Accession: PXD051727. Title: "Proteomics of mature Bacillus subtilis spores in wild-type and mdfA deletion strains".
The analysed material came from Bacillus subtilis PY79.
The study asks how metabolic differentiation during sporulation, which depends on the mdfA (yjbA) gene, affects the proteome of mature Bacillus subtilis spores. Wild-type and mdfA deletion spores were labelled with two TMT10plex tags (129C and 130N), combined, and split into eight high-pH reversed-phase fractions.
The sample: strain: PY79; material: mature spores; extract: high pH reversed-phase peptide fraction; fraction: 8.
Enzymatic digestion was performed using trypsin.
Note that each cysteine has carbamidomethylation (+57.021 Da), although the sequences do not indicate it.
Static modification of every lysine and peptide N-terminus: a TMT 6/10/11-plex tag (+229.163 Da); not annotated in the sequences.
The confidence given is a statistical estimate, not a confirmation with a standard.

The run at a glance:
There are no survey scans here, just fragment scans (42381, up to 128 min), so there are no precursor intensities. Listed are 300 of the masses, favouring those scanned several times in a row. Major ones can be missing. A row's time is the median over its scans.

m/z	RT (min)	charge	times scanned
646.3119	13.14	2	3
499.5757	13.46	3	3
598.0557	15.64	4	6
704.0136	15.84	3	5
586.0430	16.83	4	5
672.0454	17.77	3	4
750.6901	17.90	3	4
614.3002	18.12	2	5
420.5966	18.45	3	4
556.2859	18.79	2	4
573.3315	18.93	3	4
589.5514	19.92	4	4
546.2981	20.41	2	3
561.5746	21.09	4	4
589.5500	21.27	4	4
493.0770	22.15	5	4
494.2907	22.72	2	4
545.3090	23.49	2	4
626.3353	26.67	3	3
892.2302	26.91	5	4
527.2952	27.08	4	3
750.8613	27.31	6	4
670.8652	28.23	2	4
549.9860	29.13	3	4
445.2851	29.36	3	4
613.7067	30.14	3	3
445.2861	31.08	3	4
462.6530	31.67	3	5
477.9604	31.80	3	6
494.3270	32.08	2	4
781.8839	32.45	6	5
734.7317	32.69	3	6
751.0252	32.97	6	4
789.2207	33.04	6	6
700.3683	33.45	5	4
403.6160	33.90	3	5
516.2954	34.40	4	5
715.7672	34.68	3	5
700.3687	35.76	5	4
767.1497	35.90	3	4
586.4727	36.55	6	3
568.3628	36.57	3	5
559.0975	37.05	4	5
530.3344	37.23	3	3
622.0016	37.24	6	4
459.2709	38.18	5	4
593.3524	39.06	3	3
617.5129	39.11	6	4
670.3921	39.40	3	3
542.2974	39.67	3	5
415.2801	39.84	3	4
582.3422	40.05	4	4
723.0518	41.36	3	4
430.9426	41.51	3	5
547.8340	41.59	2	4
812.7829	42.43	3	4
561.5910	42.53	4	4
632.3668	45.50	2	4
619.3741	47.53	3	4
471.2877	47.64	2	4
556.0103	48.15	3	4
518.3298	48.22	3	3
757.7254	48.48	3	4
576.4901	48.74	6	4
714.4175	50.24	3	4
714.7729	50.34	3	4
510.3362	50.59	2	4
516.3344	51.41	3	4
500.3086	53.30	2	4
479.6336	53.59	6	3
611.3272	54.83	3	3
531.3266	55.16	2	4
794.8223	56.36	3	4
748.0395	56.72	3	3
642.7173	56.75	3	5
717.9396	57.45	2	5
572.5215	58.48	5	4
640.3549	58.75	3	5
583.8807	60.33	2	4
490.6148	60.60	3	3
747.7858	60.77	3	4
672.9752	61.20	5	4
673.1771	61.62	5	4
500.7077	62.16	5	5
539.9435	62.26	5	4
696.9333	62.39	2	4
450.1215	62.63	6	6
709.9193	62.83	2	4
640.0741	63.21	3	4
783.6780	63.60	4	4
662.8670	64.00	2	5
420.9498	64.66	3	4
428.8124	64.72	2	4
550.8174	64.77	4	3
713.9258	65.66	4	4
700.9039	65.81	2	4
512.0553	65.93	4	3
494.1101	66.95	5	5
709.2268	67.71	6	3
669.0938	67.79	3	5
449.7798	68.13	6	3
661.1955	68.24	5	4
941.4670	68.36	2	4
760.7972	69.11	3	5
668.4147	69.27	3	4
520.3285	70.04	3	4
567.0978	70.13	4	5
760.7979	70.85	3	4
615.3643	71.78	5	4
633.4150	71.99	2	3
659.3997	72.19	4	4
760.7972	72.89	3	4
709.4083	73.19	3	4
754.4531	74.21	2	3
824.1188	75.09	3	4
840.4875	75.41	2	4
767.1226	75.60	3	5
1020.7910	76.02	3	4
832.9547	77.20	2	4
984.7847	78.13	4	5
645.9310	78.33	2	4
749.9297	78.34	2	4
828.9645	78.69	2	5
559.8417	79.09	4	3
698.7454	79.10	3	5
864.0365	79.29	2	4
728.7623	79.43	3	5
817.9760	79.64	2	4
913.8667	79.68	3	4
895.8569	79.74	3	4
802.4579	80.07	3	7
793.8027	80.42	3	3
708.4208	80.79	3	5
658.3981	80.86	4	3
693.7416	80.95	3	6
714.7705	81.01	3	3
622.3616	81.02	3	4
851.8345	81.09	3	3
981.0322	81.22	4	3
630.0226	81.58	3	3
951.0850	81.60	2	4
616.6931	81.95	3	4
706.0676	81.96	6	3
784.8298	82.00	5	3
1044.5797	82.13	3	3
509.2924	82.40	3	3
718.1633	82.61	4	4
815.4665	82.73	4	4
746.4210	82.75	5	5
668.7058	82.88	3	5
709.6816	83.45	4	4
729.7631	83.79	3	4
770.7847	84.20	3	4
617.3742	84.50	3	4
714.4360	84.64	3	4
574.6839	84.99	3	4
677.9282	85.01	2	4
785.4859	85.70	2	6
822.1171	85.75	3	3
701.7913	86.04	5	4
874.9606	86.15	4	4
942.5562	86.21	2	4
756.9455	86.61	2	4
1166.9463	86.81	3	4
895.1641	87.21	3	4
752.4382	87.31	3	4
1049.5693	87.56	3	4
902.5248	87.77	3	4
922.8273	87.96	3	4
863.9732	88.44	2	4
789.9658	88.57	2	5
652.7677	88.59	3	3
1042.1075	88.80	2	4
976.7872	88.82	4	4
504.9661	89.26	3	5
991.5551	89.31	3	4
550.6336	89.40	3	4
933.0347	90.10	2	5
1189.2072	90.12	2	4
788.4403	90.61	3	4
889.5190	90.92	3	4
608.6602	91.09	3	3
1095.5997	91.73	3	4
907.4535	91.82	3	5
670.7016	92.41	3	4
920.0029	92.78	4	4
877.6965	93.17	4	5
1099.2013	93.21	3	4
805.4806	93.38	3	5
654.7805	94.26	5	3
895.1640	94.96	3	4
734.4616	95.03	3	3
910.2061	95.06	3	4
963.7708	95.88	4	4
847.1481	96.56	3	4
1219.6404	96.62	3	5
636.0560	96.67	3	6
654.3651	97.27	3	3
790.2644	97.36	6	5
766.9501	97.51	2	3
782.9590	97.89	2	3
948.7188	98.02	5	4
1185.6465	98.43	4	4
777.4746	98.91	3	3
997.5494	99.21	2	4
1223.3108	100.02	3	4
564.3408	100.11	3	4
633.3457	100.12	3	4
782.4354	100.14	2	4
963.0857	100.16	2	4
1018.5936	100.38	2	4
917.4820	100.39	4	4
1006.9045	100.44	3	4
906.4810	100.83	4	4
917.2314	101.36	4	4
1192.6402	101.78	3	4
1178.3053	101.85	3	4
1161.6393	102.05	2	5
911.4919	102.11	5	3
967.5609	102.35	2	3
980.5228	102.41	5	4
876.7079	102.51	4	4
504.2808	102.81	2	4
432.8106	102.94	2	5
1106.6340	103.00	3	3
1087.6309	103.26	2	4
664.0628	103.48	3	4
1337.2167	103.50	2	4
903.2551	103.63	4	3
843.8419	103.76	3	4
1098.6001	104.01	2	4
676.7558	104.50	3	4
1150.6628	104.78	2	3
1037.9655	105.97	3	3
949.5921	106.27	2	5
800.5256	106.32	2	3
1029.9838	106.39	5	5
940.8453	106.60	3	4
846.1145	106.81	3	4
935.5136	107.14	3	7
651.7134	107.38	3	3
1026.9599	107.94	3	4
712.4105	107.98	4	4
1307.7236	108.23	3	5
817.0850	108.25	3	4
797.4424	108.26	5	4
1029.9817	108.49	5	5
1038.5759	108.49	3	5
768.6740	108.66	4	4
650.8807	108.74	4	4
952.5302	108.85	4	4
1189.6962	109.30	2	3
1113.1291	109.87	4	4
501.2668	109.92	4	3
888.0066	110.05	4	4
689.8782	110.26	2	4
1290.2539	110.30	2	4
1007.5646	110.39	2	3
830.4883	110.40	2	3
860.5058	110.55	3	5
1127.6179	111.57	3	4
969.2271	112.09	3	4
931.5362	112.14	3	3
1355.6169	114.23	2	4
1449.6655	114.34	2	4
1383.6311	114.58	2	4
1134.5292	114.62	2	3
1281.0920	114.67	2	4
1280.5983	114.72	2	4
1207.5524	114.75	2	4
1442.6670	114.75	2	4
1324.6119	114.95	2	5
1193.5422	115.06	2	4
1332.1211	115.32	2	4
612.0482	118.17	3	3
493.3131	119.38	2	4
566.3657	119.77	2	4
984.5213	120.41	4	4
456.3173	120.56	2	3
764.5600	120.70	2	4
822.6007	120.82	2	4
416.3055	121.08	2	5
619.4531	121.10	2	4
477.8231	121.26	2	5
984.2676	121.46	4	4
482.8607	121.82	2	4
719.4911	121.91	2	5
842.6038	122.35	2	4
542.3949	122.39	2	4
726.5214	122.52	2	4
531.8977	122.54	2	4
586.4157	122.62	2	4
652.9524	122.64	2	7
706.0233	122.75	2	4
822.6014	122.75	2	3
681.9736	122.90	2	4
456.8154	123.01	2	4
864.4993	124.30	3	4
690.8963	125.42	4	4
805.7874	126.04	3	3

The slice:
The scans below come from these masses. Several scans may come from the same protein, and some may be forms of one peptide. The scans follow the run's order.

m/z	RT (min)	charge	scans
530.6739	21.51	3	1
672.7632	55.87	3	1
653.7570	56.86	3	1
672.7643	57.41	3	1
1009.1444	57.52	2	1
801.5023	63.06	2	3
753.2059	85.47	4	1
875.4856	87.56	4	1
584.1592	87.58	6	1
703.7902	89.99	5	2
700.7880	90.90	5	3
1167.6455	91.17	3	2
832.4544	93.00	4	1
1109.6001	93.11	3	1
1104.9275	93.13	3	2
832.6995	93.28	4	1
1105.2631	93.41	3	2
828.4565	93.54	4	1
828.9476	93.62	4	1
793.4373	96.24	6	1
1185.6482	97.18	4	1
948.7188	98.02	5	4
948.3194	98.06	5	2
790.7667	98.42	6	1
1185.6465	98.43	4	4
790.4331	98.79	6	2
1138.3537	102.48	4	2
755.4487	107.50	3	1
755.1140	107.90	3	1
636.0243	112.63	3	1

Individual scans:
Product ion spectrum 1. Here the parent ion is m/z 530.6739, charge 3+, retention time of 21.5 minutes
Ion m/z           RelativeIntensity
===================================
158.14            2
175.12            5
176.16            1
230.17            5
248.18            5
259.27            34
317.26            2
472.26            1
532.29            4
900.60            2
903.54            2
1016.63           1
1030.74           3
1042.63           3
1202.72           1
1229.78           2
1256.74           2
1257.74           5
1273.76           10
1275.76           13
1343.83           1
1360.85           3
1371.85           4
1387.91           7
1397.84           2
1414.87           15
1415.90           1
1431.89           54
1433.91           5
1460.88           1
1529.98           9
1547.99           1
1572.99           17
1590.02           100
Ranked matches:
* NKKPPYR 90%
Protein: Probable endonuclease 4 (nfo, P54476)
Matched peaks: y1 (175.12); cleaved tag (230.17); y4 (532.29); a3 (1030.74); y6-NH3 (1229.78); a6 (1387.91); b6 (1415.90); precursor (1590.02)

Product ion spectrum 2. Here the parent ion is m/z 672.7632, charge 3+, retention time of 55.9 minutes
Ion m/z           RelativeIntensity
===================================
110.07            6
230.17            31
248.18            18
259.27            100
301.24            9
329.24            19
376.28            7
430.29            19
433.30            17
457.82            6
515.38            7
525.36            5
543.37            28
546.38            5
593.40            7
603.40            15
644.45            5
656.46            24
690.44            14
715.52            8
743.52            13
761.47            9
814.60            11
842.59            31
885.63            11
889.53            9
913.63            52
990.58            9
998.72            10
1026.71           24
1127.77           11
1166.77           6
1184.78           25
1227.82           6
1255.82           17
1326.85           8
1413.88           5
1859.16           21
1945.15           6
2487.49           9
Ranked matches:
* GKVVAITGAASGLGK 99%
Protein: Glucose 1-dehydrogenase (gdh, P12310)
Matched peaks: cleaved tag (230.17); y1 (376.28); y2 (433.30); y3 (546.38); y4 (603.40); b2 (644.45); y5 (690.44); a3 (715.52); b3 (743.52); y6 (761.47); b4 (842.59); a5 (885.63); y8 (889.53); b5 (913.63); y9 (990.58); a6 (998.72); b6 (1026.71); b7 (1127.77); b8-H2O (1166.77); b8 (1184.78); a9 (1227.82); b9 (1255.82); b10 (1326.85); b11 (1413.88)

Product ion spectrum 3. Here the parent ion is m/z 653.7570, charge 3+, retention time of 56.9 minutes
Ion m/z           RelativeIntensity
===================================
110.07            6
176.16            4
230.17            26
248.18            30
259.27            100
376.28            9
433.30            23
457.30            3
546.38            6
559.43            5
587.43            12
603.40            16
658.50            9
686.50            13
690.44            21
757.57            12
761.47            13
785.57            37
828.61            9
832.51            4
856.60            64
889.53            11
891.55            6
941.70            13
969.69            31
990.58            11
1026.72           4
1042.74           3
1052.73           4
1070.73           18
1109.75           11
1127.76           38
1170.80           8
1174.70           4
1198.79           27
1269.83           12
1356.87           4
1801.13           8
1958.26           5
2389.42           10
Relative to scan 2, the neutral mass is about 57.02 Da lighter. Recurring here: that scan's y1, y2, y3, y4, y5, y6, y8 and y9. Shifted by that mass: that scan's b2 to 587.43 (b1 here), b3 to 686.50 (b2 here), b4 to 785.57 (b3 here), b5 to 856.60 (b4 here), b6 to 969.69 (b5 here).
Ranked matches:
* KVVAITGAASGLGK 99%
Protein: Glucose 1-dehydrogenase (gdh, P12310)
Matched peaks: cleaved tag (230.17); y1 (376.28); y2 (433.30); y3 (546.38); a1 (559.43); b1 (587.43); y4 (603.40); a2 (658.50); b2 (686.50); y5 (690.44); a3 (757.57); y6 (761.47); b3 (785.57); a4 (828.61); y7 (832.51); b4 (856.60); y8 (889.53); a5 (941.70); b5 (969.69); y9 (990.58); a6 (1042.74); b6-H2O (1052.73); b6 (1070.73); b7-H2O (1109.75); b7 (1127.76); a8 (1170.80); y11 (1174.70); b8 (1198.79); b9 (1269.83); b10 (1356.87)

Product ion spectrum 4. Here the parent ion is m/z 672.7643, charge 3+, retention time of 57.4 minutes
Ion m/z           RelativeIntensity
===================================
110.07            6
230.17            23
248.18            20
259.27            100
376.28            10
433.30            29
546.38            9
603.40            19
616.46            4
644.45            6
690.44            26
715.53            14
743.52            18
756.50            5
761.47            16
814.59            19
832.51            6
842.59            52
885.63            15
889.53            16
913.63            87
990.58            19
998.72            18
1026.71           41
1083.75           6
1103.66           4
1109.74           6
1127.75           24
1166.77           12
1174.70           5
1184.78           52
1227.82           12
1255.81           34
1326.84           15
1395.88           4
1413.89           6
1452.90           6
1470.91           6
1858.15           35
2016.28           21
Same precursor as scan 2, but 2 min later. The peaks in common include scan 2's y1, y2, y3, y4, y5, y6, y8 and y9.
Ranked matches:
* GKVVAITGAASGLGK 99%
Protein: Glucose 1-dehydrogenase (gdh, P12310)
Matched peaks: cleaved tag (230.17); y1 (376.28); y2 (433.30); y3 (546.38); y4 (603.40); a2 (616.46); b2 (644.45); y5 (690.44); a3 (715.53); b3 (743.52); y6 (761.47); a4 (814.59); y7 (832.51); b4 (842.59); a5 (885.63); y8 (889.53); b5 (913.63); y9 (990.58); a6 (998.72); b6 (1026.71); y10 (1103.66); b7-H2O (1109.74); b7 (1127.75); b8-H2O (1166.77); y11 (1174.70); b8 (1184.78); a9 (1227.82); b9 (1255.81); b10 (1326.84); b11-H2O (1395.88); b11 (1413.89); b12-H2O (1452.90); b12 (1470.91); precursor (2016.28)

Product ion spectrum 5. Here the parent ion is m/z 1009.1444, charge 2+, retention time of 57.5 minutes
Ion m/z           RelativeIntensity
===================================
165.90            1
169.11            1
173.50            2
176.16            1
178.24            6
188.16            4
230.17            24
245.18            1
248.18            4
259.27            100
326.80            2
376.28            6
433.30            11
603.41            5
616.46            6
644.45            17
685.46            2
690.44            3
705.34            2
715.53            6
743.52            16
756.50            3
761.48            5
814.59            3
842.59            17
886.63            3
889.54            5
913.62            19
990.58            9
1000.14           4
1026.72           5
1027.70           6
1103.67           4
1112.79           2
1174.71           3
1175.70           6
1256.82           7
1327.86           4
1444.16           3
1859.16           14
Ranked matches:
* GKVVAITGAASGLGK via the M+1 peak 99%
Protein: Glucose 1-dehydrogenase (gdh, P12310)
Matched peaks: cleaved tag (230.17); y1 (376.28); y2 (433.30); y4 (603.41); a2 (616.46); b2 (644.45); y5 (690.44); a3 (715.53); b3 (743.52); y6 (761.48); a4 (814.59); b4 (842.59); y8 (889.54); b5 (913.62); y9 (990.58); precursor-NH3++ (1000.14); b6 (1026.72); y10 (1103.67); y11 (1174.71)

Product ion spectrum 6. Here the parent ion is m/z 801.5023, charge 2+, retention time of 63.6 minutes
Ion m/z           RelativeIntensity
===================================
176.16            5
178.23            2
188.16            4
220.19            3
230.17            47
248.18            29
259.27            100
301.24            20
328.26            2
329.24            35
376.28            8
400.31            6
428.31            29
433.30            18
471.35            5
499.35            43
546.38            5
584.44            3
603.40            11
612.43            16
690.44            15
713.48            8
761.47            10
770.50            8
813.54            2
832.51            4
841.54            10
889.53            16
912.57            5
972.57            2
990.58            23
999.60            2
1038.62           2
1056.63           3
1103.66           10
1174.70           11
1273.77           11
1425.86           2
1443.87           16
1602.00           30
Compared with scan 3, this peptide measures about 357.26 Da lighter. Shared peaks include that scan's y3, y4, y5, y6, y7, y8, y9 and y11. Moved by the same mass: that scan's b2 to 329.24 (b1 here), b3 to 428.31 (b2 here), b4 to 499.35 (b3 here), b5 to 612.43 (b4 here), b6 to 713.48 (b5 here).
Ranked matches:
* VVAITGAASGLGK 99%
Protein: Glucose 1-dehydrogenase (gdh, P12310)
Matched peaks: cleaved tag (230.17); a1 (301.24); b1 (329.24); y1 (376.28); a2 (400.31); b2 (428.31); y2 (433.30); a3 (471.35); b3 (499.35); y3 (546.38); a4 (584.44); y4 (603.40); b4 (612.43); y5 (690.44); b5 (713.48); y6 (761.47); b6 (770.50); a7 (813.54); y7 (832.51); b7 (841.54); y8 (889.53); b8 (912.57); y9-H2O (972.57); y9 (990.58); b9 (999.60); b10-H2O (1038.62); b10 (1056.63); y10 (1103.66); y11 (1174.70); y12 (1273.77); precursor (1602.00)

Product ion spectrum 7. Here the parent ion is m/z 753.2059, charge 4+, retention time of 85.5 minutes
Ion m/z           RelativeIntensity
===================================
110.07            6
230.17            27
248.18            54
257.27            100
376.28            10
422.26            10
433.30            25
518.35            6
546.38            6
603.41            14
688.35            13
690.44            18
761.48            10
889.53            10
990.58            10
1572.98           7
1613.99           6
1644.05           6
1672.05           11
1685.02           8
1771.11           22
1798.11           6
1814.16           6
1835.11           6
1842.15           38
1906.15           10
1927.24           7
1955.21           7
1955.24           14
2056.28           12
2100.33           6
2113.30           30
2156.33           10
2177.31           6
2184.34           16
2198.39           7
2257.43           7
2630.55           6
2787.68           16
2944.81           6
Ranked matches:
* M(ox)YPDLKGKVVAITGAASGLGK via the M+1 peak 98%
Protein: Glucose 1-dehydrogenase (gdh, P12310)
Matched peaks: cleaved tag (230.17); y1 (376.28); y2 (433.30); y3 (546.38); y4 (603.41); b4-CH4SO (688.35); y5 (690.44); y6 (761.48); y8 (889.53); y9 (990.58); b8-CH4SO (1572.98); b9-CH4SO (1672.05); b10-CH4SO (1771.11); b10 (1835.11); b11-CH4SO (1842.15); b11 (1906.15); b12-CH4SO (1955.24); b13-CH4SO (2056.28); b14-CH4SO (2113.30); b14 (2177.31); b15-CH4SO (2184.34)

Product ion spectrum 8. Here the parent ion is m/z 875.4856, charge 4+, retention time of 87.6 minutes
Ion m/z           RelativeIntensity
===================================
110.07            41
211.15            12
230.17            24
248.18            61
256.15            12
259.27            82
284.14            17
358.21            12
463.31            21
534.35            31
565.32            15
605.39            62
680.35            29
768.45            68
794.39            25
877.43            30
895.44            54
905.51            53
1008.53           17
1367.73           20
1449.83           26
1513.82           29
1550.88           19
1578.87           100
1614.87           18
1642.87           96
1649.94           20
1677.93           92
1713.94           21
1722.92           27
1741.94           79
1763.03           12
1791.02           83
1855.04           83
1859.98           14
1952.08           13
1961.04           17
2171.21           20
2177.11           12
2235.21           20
Ranked matches:
* GTVINMSSVHEKIPWPLFVHYAASK 90%
Protein: a variant or close relative of Glucose 1-dehydrogenase (gdh, P12310)
Matched peaks: imm(H) (110.07); cleaved tag (230.17); int PLF (358.21); y2 (463.31); y3 (534.35); y4 (605.39); y5 (768.45); y6 (905.51)

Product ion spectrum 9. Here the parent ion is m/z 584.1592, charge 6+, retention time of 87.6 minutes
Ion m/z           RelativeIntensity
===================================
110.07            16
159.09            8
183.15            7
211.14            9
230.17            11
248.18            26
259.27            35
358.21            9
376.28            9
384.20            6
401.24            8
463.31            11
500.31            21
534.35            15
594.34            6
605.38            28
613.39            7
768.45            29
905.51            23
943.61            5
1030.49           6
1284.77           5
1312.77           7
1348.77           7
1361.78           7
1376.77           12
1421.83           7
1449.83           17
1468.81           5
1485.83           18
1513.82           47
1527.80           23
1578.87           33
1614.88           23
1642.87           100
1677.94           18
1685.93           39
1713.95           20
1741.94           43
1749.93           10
Relative to scan 8, the neutral mass is about 1.00 Da heavier. Recurring here: that scan's y2, y3, y4, y5 and y6.
Ranked matches:
* GTVIN(deam)MSSVHEKIPWPLFVHYAASK 85%
Protein: a variant or close relative of Glucose 1-dehydrogenase (gdh, P12310)
Matched peaks: imm(H) (110.07); imm(W) (159.09); cleaved tag (230.17); y1 (376.28); y2 (463.31); y3 (534.35); y4 (605.38); y5 (768.45); y6 (905.51); y10 (1361.78)

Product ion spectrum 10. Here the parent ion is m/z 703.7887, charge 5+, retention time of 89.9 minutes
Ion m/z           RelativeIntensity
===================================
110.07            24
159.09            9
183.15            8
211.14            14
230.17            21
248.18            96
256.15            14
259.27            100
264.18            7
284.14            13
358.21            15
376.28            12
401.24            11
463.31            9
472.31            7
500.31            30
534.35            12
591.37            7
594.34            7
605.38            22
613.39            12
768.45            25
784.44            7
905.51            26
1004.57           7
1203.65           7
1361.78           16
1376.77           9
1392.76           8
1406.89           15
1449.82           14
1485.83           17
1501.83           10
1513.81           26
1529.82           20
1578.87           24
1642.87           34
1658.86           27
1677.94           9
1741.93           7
Relative to scan 8, this peptide measures about 15.99 Da heavier. Recurring here: scan 8's y2, y3, y4, y5 and y6.
Ranked matches:
* GTVINM(ox)SSVHEKIPWPLFVHYAASK 90%
Protein: a variant or close relative of Glucose 1-dehydrogenase (gdh, P12310)
Matched peaks: imm(H) (110.07); imm(W) (159.09); cleaved tag (230.17); int PLF (358.21); y1 (376.28); y2 (463.31); y3 (534.35); int PLFVH (594.34); y4 (605.38); y5 (768.45); y6 (905.51); y7 (1004.57); y10 (1361.78); y20-NH3++ (1392.76)

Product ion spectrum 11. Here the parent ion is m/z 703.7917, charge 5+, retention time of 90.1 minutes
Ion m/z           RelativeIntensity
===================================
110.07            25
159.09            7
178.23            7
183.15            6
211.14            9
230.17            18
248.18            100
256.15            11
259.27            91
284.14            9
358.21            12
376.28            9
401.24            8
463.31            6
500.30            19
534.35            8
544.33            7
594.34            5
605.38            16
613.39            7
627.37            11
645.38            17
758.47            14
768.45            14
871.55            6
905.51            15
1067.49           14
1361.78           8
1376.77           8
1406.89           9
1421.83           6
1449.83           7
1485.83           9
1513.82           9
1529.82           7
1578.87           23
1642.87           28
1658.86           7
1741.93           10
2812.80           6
The same precursor as scan 10 and at about the same time. The peaks in common include that scan's y1, y2, y3, y4, y5, y6 and y10.
Ranked matches:
* GTVINM(ox)SSVHEKIPWPLFVHYAASK 90%
Protein: a variant or close relative of Glucose 1-dehydrogenase (gdh, P12310)
Matched peaks: imm(H) (110.07); imm(W) (159.09); cleaved tag (230.17); y1 (376.28); y2 (463.31); y3 (534.35); y4 (605.38); y5 (768.45); y6 (905.51); y10 (1361.78)

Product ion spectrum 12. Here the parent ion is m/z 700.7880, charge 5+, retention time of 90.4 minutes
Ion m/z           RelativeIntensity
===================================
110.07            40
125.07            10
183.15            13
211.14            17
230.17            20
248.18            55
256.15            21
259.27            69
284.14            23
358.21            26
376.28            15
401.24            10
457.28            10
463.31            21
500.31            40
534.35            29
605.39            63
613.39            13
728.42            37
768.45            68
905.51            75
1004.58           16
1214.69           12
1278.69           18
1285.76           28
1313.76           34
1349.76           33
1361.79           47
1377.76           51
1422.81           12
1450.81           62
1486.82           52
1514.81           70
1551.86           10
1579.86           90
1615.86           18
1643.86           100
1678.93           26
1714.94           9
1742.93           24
The same neutral mass as scan 9, in a different charge state, but 3 min later. The peaks in common include scan 9's y1, y2, y3, y4, y5, y6 and y10.
Ranked matches:
* GTVIN(deam)MSSVHEKIPWPLFVHYAASK 80%
Protein: a variant or close relative of Glucose 1-dehydrogenase (gdh, P12310), if the peptide is right
Matched peaks: imm(H) (110.07); cleaved tag (230.17); int PLF (358.21); y1 (376.28); int PLFV (457.28); y2 (463.31); y3 (534.35); y4 (605.39); y5 (768.45); y6 (905.51); y7 (1004.58); y10 (1361.79)

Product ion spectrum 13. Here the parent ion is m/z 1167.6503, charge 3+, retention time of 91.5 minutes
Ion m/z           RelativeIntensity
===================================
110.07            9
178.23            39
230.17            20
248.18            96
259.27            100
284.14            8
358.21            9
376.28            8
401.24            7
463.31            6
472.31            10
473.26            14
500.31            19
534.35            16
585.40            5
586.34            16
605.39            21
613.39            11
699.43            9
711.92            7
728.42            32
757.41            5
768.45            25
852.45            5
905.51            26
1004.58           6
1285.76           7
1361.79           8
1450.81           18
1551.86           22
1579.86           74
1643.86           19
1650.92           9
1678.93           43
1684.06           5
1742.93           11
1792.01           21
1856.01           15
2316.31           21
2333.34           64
Ranked matches:
* GTVIN(deam)MSSVHEKIPWPLFVHYAASK via the M+1 peak 85%
Protein: a variant or close relative of Glucose 1-dehydrogenase (gdh, P12310)
Matched peaks: imm(H) (110.07); cleaved tag (230.17); y1 (376.28); y2 (463.31); y3 (534.35); y4 (605.39); y5 (768.45); y6 (905.51); y7 (1004.58); y10 (1361.79)

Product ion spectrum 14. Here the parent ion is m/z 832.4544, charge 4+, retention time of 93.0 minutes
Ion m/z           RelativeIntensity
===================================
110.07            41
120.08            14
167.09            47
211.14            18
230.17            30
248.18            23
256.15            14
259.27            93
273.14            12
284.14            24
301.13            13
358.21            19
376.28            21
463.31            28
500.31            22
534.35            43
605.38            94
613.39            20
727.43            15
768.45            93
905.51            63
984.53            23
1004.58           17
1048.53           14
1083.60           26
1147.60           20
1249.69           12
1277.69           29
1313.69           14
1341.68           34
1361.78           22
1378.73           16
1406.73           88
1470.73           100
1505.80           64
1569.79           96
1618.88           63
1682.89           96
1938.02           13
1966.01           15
Ranked matches:
* GNVINM(ox)SSVHERIPWPLFVHYAASK 99%
Protein: a variant or close relative of Glucose 1-dehydrogenase (gdh, P12310)
Matched peaks: imm(H) (110.07); imm(F) (120.08); int IP (211.14); cleaved tag (230.17); int PW-CO (256.15); int HY-CO (273.14); int PW (284.14); int HY (301.13); int PLF (358.21); y1 (376.28); y2 (463.31); b3 (500.31); y3 (534.35); y4 (605.38); b4 (613.39); b5 (727.43); y5 (768.45); y6 (905.51); y7 (1004.58); b8 (1048.53); b9-CH4SO (1083.60); b9 (1147.60); y10 (1361.78); b12 (1569.79); b13 (1682.89); a15 (1938.02); b15 (1966.01)

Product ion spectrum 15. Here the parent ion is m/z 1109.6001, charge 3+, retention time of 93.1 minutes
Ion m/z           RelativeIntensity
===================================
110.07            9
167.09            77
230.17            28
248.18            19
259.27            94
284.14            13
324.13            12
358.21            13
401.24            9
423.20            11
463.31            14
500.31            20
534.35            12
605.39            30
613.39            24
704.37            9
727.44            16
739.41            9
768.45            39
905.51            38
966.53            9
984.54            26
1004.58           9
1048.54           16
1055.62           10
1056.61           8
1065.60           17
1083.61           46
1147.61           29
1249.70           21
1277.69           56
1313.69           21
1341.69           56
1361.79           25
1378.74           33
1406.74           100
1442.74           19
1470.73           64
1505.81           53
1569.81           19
Same neutral mass as scan 14, at another charge and at about the same time. The peaks in common include scan 14's b12, y2, y3, y4, y5, y6, y7 and y10.
Ranked matches:
* GNVINM(ox)SSVHERIPWPLFVHYAASK 99%
Protein: a variant or close relative of Glucose 1-dehydrogenase (gdh, P12310)
Matched peaks: imm(H) (110.07); cleaved tag (230.17); int PLF (358.21); b2 (401.24); y2 (463.31); b3 (500.31); y3 (534.35); y4 (605.39); b4 (613.39); b5 (727.44); y5 (768.45); y6 (905.51); b8-CH4SO (984.54); y7 (1004.58); b8 (1048.54); b9-CH4SO (1083.61); b9 (1147.61); y10 (1361.79); b12-CH4SO (1505.81); b12 (1569.81)

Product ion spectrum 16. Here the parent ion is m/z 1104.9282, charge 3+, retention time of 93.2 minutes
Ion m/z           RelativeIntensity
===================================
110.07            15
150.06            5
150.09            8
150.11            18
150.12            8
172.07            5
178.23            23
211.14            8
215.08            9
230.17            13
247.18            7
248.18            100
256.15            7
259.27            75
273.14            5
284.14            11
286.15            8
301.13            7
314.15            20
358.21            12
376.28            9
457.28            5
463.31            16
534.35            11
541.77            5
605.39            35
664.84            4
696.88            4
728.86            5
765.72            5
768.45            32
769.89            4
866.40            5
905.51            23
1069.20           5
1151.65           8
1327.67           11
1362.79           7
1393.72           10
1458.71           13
Ranked matches:
* GNVIN(deam)MSSVHERIPWPLFVHYAASK via the M+1 peak 40%
* GN(deam)VINMSSVHERIPWPLFVHYAASK via the M+1 peak 35%
* GNVINMSSVHERIPWPLFVHYAASK via the M+2 peak 10%
Either deamidation, or the instrument picked a heavier isotope.
Protein: a variant or close relative of Glucose 1-dehydrogenase (gdh, P12310)
Matched peaks under the best match: imm(H) (110.07); cleaved tag (230.17); int PLF (358.21); y1 (376.28); int PLFV (457.28); y2 (463.31); y3 (534.35); y4 (605.39); y5 (768.45); y6 (905.51); y8 (1151.65)

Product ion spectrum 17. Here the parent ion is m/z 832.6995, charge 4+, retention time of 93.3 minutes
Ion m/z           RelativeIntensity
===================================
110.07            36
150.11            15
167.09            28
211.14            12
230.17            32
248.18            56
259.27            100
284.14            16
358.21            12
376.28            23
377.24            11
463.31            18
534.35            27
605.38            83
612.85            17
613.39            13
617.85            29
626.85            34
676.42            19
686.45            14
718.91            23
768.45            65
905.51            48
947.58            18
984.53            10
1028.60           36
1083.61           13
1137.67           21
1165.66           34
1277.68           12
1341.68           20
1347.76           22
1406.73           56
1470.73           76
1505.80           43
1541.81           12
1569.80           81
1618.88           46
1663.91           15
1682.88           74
Ranked matches:
* GNVINM(ox)SSVHERIPWPLFVHYAASK via the M+1 peak 50%
* GNVIN(deam)M(ox)SSVHERIPWPLFVHYAASK 30%
Either deamidation, or the instrument picked a heavier isotope.
Protein: a variant or close relative of Glucose 1-dehydrogenase (gdh, P12310), if the peptide is right
Matched peaks under the best match: imm(H) (110.07); cleaved tag (230.17); int PLF (358.21); y1 (376.28); y2 (463.31); y3 (534.35); y4 (605.38); b4 (613.39); y5 (768.45); y6 (905.51); b8-CH4SO (984.53); b9-CH4SO (1083.61); b12-CH4SO (1505.80); a12 (1541.81); b12 (1569.80); b13-CH4SO (1618.88); precursor++ (1663.91); b13 (1682.88)

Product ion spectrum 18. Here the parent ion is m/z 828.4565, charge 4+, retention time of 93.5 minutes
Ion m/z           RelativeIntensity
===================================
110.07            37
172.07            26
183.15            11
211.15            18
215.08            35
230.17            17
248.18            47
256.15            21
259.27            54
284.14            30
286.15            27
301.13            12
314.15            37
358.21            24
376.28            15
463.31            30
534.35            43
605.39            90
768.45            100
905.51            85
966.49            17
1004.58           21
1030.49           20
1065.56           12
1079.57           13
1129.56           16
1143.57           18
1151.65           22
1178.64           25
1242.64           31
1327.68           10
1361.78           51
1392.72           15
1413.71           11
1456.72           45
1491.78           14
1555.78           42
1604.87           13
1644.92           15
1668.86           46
Relative to scan 15, the neutral mass is about 15.98 Da lighter. Shared peaks include that scan's y2, y3, y4, y5, y6, y7 and y10.
Ranked matches:
* GNVINMSSVHERIPWPLFVHYAASK 90%
Protein: a variant or close relative of Glucose 1-dehydrogenase (gdh, P12310)
Matched peaks: imm(H) (110.07); int IP-CO (183.15); int IP (211.15); cleaved tag (230.17); int PW-CO (256.15); int PW (284.14); int ER (286.15); int HY (301.13); int PLF (358.21); y1 (376.28); y2 (463.31); y3 (534.35); y4 (605.39); y5 (768.45); y6 (905.51); y7 (1004.58); y8 (1151.65); y10 (1361.78); y12 (1644.92)

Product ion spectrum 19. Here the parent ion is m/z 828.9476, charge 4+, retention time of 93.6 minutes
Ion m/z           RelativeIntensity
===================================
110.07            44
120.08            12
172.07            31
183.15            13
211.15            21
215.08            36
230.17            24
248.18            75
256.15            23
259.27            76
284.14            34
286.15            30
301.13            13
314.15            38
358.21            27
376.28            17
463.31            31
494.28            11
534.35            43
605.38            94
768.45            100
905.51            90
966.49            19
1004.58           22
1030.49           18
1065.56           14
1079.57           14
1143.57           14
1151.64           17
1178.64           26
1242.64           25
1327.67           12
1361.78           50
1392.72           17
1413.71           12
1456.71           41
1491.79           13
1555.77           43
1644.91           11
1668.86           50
Ranked matches:
* GNVIN(deam)MSSVHERIPWPLFVHYAASK via the M+1 peak 45%
* GN(deam)VINMSSVHERIPWPLFVHYAASK via the M+1 peak 35%
* GNVINMSSVHERIPWPLFVHYAASK via the M+2 peak 5%
Either deamidation, or the instrument picked a heavier isotope.
Protein: a variant or close relative of Glucose 1-dehydrogenase (gdh, P12310)
Matched peaks under the best match: imm(H) (110.07); imm(F) (120.08); int IP-CO (183.15); int IP (211.15); cleaved tag (230.17); int PW-CO (256.15); int PW (284.14); int ER (286.15); int HY (301.13); int PLF (358.21); y1 (376.28); y2 (463.31); y7-NH3++ (494.28); y3 (534.35); y4 (605.38); y5 (768.45); y6 (905.51); y7 (1004.58); y8 (1151.64); y10 (1361.78); y12 (1644.91)

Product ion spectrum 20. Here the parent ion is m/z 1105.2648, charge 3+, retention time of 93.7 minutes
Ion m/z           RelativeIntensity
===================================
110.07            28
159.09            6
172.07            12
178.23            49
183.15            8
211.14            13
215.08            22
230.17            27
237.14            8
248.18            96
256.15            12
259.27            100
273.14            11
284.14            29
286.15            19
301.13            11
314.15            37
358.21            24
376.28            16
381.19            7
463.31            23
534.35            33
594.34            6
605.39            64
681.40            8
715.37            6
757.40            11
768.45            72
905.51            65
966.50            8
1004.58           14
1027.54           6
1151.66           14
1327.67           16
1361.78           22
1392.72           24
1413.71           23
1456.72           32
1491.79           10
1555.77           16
Ranked matches:
* GNVIN(deam)MSSVHERIPWPLFVHYAASK via the M+2 peak 45%
* GN(deam)VINMSSVHERIPWPLFVHYAASK via the M+2 peak 35%
* GNVINMSSVHERIPWPLFVHYAASK via the M+3 peak 10%
Either deamidation, or the instrument picked a heavier isotope.
Protein: a variant or close relative of Glucose 1-dehydrogenase (gdh, P12310)
Matched peaks under the best match: imm(H) (110.07); imm(W) (159.09); cleaved tag (230.17); int PLF (358.21); y1 (376.28); int PWP (381.19); y2 (463.31); y3 (534.35); int PLFVH (594.34); y4 (605.39); y10++ (681.40); int PLFVHY (757.40); y5 (768.45); y6 (905.51); y7 (1004.58); y8 (1151.66); y10 (1361.78)

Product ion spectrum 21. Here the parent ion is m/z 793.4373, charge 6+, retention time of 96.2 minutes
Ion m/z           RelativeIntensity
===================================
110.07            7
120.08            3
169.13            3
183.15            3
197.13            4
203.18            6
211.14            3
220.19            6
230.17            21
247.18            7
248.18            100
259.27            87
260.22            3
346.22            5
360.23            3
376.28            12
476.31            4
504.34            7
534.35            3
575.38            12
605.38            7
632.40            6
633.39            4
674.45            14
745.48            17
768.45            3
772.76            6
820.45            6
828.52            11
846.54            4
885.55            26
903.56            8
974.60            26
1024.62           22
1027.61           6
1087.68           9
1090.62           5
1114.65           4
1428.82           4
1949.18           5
Ranked matches:
* YFVENDIKGTVIN(deam)M(ox)SSVHEKIPWPLFVHYAASK via the M+2 peak 25%
* YFVEN(deam)DIKGTVINM(ox)SSVHEKIPWPLFVHYAASK via the M+2 peak 20%
* YFVENDIKGTVINM(ox)SSVHEKIPWPLFVHYAASK via the M+3 peak 10%
Either deamidation, or the instrument picked a heavier isotope.
Protein: a variant or close relative of Glucose 1-dehydrogenase (gdh, P12310), if the peptide is right
Matched peaks under the best match: imm(H) (110.07); imm(F) (120.08); cleaved tag (230.17); y1 (376.28); y3 (534.35); y4 (605.38); y5 (768.45)

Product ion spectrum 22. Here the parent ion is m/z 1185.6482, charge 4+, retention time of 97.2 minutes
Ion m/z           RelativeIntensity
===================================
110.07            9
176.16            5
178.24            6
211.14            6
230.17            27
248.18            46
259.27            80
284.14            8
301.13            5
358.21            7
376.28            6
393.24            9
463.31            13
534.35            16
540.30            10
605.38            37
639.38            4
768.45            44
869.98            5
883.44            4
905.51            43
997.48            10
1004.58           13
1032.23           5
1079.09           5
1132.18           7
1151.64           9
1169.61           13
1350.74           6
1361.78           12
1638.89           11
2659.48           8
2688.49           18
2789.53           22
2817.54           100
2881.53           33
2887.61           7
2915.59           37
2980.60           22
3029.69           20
Ranked matches:
* YFVEN(deam)DIKGTVINMSSVHEKIPWPLFVHYAASK via the M+2 peak 55%
* YFVENDIKGTVIN(deam)MSSVHEKIPWPLFVHYAASK via the M+2 peak 25%
* YFVENDIKGTVINMSSVHEKIPWPLFVHYAASK via the M+3 peak 10%
Either deamidation, or the instrument picked a heavier isotope.
Protein: a variant or close relative of Glucose 1-dehydrogenase (gdh, P12310)
Matched peaks under the best match: imm(H) (110.07); cleaved tag (230.17); int PLF (358.21); y1 (376.28); b1 (393.24); y2 (463.31); y3 (534.35); b2 (540.30); y4 (605.38); b3 (639.38); y5 (768.45); b5 (883.44); y6 (905.51); y7 (1004.58); y8 (1151.64); y10 (1361.78); b20 (2980.60)

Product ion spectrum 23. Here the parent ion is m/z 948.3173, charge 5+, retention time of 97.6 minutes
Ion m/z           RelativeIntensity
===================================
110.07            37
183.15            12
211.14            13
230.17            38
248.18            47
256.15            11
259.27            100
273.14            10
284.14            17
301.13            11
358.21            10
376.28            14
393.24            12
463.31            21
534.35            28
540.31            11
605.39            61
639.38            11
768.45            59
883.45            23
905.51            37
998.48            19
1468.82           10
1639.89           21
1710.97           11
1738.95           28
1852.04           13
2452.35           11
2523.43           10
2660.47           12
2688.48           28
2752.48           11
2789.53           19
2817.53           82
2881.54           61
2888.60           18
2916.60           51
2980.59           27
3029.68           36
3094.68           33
Against scan 9, the neutral mass is about 1237.64 Da heavier. Shared peaks include that scan's y1, y2, y3, y4, y5 and y6.
Ranked matches:
* YFVEN(deam)DIKGTVINMSSVHEKIPWPLFVHYAASK 90%
Protein: a variant or close relative of Glucose 1-dehydrogenase (gdh, P12310)
Matched peaks: imm(H) (110.07); int IP-CO (183.15); int IP (211.14); cleaved tag (230.17); int PW-CO (256.15); int HY-CO (273.14); int PW (284.14); int HY (301.13); int PLF (358.21); y1 (376.28); b1 (393.24); y2 (463.31); y3 (534.35); b2 (540.31); y4 (605.39); b3 (639.38); y5 (768.45); b5 (883.45); y6 (905.51); b6 (998.48); b8 (1468.82)

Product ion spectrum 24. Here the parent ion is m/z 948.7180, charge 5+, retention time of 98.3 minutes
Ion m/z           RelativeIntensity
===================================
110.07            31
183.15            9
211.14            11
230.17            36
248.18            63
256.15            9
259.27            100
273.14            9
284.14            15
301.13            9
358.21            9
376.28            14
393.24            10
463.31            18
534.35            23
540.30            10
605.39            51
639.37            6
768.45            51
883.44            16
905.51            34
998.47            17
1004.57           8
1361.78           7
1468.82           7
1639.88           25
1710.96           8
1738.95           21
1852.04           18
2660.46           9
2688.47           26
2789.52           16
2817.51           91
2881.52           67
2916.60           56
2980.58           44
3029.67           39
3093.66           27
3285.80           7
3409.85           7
Ranked matches:
* YFVEN(deam)DIKGTVINMSSVHEKIPWPLFVHYAASK via the M+2 peak 90%
Protein: a variant or close relative of Glucose 1-dehydrogenase (gdh, P12310)
Matched peaks: imm(H) (110.07); int IP-CO (183.15); int IP (211.14); cleaved tag (230.17); int PW-CO (256.15); int HY-CO (273.14); int PW (284.14); int HY (301.13); int PLF (358.21); y1 (376.28); b1 (393.24); y2 (463.31); y3 (534.35); b2 (540.30); y4 (605.39); b3 (639.37); y5 (768.45); b5 (883.44); y6 (905.51); b6 (998.47); y7 (1004.57); y10 (1361.78); b8 (1468.82)

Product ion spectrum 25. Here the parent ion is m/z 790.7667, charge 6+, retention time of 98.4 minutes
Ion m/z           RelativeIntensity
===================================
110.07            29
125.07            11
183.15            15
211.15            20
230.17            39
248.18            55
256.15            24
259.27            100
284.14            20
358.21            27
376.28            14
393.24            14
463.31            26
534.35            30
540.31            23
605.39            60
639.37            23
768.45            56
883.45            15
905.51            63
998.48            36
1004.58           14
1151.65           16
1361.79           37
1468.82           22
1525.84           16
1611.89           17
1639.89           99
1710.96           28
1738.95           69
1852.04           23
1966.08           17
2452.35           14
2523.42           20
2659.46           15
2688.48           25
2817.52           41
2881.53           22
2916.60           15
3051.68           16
Ranked matches:
* YFVEN(deam)DIKGTVINMSSVHEKIPWPLFVHYAASK via the M+2 peak 90%
Protein: a variant or close relative of Glucose 1-dehydrogenase (gdh, P12310)
Matched peaks: imm(H) (110.07); int IP-CO (183.15); int IP (211.15); cleaved tag (230.17); int PW-CO (256.15); int PW (284.14); int PLF (358.21); y1 (376.28); b1 (393.24); y2 (463.31); y3 (534.35); b2 (540.31); y4 (605.39); b3 (639.37); y5 (768.45); b5 (883.45); y6 (905.51); b6 (998.48); y7 (1004.58); y8 (1151.65); y10 (1361.79); b8 (1468.82); b9 (1525.84)

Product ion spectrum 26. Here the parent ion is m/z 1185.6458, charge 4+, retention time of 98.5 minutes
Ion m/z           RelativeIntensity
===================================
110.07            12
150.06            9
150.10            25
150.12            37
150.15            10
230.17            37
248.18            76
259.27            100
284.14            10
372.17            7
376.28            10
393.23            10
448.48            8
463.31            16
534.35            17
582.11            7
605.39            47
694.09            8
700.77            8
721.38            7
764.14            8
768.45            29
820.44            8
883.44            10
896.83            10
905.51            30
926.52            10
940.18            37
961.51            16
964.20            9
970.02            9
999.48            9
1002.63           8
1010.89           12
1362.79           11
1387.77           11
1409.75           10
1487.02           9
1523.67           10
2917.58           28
Ranked matches:
* YFVEN(deam)DIKGTVINMSSVHEKIPWPLFVHYAASK via the M+2 peak 85%
Protein: a variant or close relative of Glucose 1-dehydrogenase (gdh, P12310)
Matched peaks: imm(H) (110.07); cleaved tag (230.17); int HYA (372.17); y1 (376.28); b1 (393.23); y2 (463.31); y3 (534.35); y4 (605.39); y5 (768.45); b5 (883.44); y6 (905.51)

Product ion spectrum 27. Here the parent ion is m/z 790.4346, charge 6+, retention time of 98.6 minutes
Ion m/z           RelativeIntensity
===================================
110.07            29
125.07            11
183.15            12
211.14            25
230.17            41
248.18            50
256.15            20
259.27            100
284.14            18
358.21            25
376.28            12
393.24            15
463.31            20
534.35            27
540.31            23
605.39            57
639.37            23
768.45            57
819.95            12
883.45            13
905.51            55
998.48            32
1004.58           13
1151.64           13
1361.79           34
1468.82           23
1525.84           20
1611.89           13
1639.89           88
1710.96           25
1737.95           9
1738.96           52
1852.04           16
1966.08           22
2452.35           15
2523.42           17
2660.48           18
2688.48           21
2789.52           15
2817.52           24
The same neutral mass as scan 23, in a different charge state. The peaks in common include that scan's b6, b8, y1, y2, y3, y4, y5 and y6.
Ranked matches:
* YFVEN(deam)DIKGTVINMSSVHEKIPWPLFVHYAASK 98%
Protein: a variant or close relative of Glucose 1-dehydrogenase (gdh, P12310)
Matched peaks: imm(H) (110.07); int IP-CO (183.15); int IP (211.14); cleaved tag (230.17); int PW-CO (256.15); int PW (284.14); int PLF (358.21); y1 (376.28); b1 (393.24); y2 (463.31); y3 (534.35); b2 (540.31); y4 (605.39); b3 (639.37); y5 (768.45); b5 (883.45); y6 (905.51); b6 (998.48); y7 (1004.58); y8 (1151.64); y10 (1361.79); b8 (1468.82); b9 (1525.84)

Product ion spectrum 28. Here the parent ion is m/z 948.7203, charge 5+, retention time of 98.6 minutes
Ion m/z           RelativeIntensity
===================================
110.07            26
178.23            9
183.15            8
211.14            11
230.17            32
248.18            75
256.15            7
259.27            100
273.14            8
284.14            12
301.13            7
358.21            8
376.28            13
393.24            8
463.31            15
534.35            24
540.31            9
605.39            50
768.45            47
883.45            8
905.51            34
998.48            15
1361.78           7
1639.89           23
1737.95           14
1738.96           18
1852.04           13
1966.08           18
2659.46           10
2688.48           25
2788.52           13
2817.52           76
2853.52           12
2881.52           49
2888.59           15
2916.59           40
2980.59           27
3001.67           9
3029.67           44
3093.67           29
Ranked matches:
* YFVEN(deam)DIKGTVINMSSVHEKIPWPLFVHYAASK via the M+2 peak 90%
Protein: a variant or close relative of Glucose 1-dehydrogenase (gdh, P12310)
Matched peaks: imm(H) (110.07); cleaved tag (230.17); int PLF (358.21); y1 (376.28); b1 (393.24); y2 (463.31); y3 (534.35); b2 (540.31); y4 (605.39); y5 (768.45); b5 (883.45); y6 (905.51); b6 (998.48); y10 (1361.78)

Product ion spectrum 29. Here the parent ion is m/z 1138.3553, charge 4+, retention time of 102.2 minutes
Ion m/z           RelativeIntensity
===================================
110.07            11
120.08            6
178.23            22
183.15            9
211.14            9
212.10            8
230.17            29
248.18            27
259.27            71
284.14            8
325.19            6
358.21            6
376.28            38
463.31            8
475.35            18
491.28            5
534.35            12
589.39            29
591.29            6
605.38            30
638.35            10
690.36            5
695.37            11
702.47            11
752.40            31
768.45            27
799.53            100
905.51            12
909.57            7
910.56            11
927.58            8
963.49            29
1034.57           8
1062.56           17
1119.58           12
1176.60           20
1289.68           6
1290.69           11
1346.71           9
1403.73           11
Ranked matches:
* FGGFGGPGGVGGLGGPGGFGPGGYPGGIHEVSVNQSLLQPLNVK 90%
Matched peaks: imm(H) (110.07); imm(F) (120.08); int PL-CO (183.15); int PL (211.14); int GGP (212.10); cleaved tag (230.17); int PLN (325.19); y1 (376.28); y2 (475.35); b3 (491.28); y3 (589.39); int PGGIHE (591.29); b4 (638.35); b5 (695.37); y4 (702.47); b6 (752.40); y5 (799.53); y6-NH3 (910.56); y6 (927.58); b9 (963.49); a10 (1034.57); b10 (1062.56); b11 (1119.58); b12 (1176.60); b13 (1289.68); b14 (1346.71); b15 (1403.73)

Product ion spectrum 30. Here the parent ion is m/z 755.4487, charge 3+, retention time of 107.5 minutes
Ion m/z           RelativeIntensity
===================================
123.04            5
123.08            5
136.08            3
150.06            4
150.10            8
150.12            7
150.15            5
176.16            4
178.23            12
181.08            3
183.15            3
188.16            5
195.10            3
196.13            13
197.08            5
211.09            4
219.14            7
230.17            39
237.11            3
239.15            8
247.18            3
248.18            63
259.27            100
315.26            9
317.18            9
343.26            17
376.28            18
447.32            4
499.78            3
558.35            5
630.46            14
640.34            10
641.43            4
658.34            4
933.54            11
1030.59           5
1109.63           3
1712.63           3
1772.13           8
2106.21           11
Ranked matches:
* LSQLVAEAIQFGTSGRK via the M+1 peak 50%
Protein: Mini-ribonuclease 3 (mrnC, O31418), if the peptide is right
Matched peaks: cleaved tag (230.17); a1 (315.26); b1 (343.26); y1 (376.28); b3 (558.35); y8 (1109.63)

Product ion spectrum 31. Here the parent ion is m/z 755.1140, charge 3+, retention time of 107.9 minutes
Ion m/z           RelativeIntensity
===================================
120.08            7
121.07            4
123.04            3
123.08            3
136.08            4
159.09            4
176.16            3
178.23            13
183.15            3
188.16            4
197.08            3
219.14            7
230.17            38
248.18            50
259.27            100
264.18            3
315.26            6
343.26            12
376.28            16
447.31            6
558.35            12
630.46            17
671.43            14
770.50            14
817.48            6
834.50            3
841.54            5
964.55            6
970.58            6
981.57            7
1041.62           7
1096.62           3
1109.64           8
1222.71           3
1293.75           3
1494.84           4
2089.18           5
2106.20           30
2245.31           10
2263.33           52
Ranked matches:
* LSQLVAEAIQFGTSGRK 99%
Protein: Mini-ribonuclease 3 (mrnC, O31418)
Matched peaks: imm(F) (120.08); cleaved tag (230.17); a1 (315.26); b1 (343.26); y1 (376.28); b3 (558.35); b4 (671.43); b5 (770.50); y6-NH3 (817.48); y6 (834.50); b6 (841.54); y7-NH3 (964.55); b7 (970.58); y7 (981.57); b8 (1041.62); y8 (1109.64); y9 (1222.71); y10 (1293.75); precursor (2263.33)

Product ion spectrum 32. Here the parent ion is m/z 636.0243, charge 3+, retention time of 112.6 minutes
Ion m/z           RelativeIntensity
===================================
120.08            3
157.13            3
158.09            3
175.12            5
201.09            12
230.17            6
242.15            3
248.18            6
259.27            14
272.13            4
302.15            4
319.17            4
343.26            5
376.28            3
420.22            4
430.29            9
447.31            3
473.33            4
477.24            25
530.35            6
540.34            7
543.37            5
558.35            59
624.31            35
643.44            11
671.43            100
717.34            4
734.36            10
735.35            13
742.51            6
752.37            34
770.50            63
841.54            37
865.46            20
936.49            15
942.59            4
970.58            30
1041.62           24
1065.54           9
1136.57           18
Relative to scan 31, this peptide measures about 357.27 Da lighter. Shared peaks include scan 31's b1, b3, b4, b5, b6, b7 and b8. Moved by the same mass: scan 31's y6 to 477.24 (y5 here), y7 to 624.31 (y6 here), y8 to 752.37 (y7 here), y9 to 865.46 (y8 here), y10 to 936.49 (y9 here).
Ranked matches:
* LSQLVAEAIQFGTSGR 99%
Protein: Mini-ribonuclease 3 (mrnC, O31418)
Matched peaks: imm(F) (120.08); y1-NH3 (158.09); y1 (175.12); int AE (201.09); cleaved tag (230.17); int QL (242.15); int AEA (272.13); y3-NH3 (302.15); y3 (319.17); b1 (343.26); y4 (420.22); b2 (430.29); y5 (477.24); a3 (530.35); b3-H2O (540.34); b3 (558.35); y6 (624.31); a4 (643.44); b4 (671.43); y7-H2O (734.36); y7-NH3 (735.35); a5 (742.51); y7 (752.37); b5 (770.50); b6 (841.54); y8 (865.46); y9 (936.49); a7 (942.59); b7 (970.58); b8 (1041.62); y10 (1065.54); y11 (1136.57)

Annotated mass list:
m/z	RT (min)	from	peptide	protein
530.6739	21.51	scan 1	NKKPPYR	nfo
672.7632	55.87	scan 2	GKVVAITGAASGLGK	gdh
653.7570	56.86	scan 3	KVVAITGAASGLGK	gdh
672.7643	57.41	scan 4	GKVVAITGAASGLGK	gdh
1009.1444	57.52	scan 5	GKVVAITGAASGLGK via the M+1 peak	gdh
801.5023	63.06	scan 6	VVAITGAASGLGK	gdh
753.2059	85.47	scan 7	M(ox)YPDLKGKVVAITGAASGLGK via the M+1 peak	gdh
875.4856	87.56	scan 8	GTVINMSSVHEKIPWPLFVHYAASK	a variant or close relative of gdh
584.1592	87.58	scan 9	GTVIN(deam)MSSVHEKIPWPLFVHYAASK	a variant or close relative of gdh
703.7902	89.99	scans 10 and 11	GTVINM(ox)SSVHEKIPWPLFVHYAASK	a variant or close relative of gdh
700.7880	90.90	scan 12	GTVIN(deam)MSSVHEKIPWPLFVHYAASK (uncertain)	a variant or close relative of gdh, if the peptide is right
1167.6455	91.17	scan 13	GTVIN(deam)MSSVHEKIPWPLFVHYAASK via the M+1 peak	a variant or close relative of gdh
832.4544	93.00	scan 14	GNVINM(ox)SSVHERIPWPLFVHYAASK	a variant or close relative of gdh
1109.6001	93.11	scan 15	GNVINM(ox)SSVHERIPWPLFVHYAASK	a variant or close relative of gdh
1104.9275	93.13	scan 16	GNVIN(deam)MSSVHERIPWPLFVHYAASK via the M+1 peak (uncertain)	a variant or close relative of gdh
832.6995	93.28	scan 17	GNVINM(ox)SSVHERIPWPLFVHYAASK via the M+1 peak (only a guess)	a variant or close relative of gdh, if the peptide is right
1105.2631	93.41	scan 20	GNVIN(deam)MSSVHERIPWPLFVHYAASK via the M+2 peak (uncertain)	a variant or close relative of gdh
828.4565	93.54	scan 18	GNVINMSSVHERIPWPLFVHYAASK	a variant or close relative of gdh
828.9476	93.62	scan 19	GNVIN(deam)MSSVHERIPWPLFVHYAASK via the M+1 peak (uncertain)	a variant or close relative of gdh
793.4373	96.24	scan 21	YFVENDIKGTVIN(deam)M(ox)SSVHEKIPWPLFVHYAASK via the M+2 peak (only a guess)	a variant or close relative of gdh, if the peptide is right
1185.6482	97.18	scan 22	YFVEN(deam)DIKGTVINMSSVHEKIPWPLFVHYAASK via the M+2 peak (uncertain)	a variant or close relative of gdh
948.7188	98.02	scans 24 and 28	YFVEN(deam)DIKGTVINMSSVHEKIPWPLFVHYAASK via the M+2 peak	a variant or close relative of gdh
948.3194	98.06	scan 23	YFVEN(deam)DIKGTVINMSSVHEKIPWPLFVHYAASK	a variant or close relative of gdh
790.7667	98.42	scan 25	YFVEN(deam)DIKGTVINMSSVHEKIPWPLFVHYAASK via the M+2 peak	a variant or close relative of gdh
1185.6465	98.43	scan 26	YFVEN(deam)DIKGTVINMSSVHEKIPWPLFVHYAASK via the M+2 peak	a variant or close relative of gdh
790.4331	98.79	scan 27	YFVEN(deam)DIKGTVINMSSVHEKIPWPLFVHYAASK	a variant or close relative of gdh
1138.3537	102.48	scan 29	FGGFGGPGGVGGLGGPGGFGPGGYPGGIHEVSVNQSLLQPLNVK	-
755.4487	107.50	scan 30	LSQLVAEAIQFGTSGRK via the M+1 peak (only a guess)	mrnC, if the peptide is right
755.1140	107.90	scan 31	LSQLVAEAIQFGTSGRK	mrnC
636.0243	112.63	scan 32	LSQLVAEAIQFGTSGR	mrnC

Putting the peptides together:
- Scans 2, 3, 4, 5, 6, 7, 8, 9, 10, 11, 13, 14, 15, 16, 18, 19, 20, 22, 23, 24, 25, 26, 27 and 28: 7 peptides of Glucose 1-dehydrogenase (gdh, P12310) or of its close relatives. Scans 12, 17 and 21 may belong here too.
- Scans 31 and 32: 2 peptides of Mini-ribonuclease 3 (mrnC, O31418). These scans cover residues 121-137 of its 143 residues. Scan 30 may belong here too.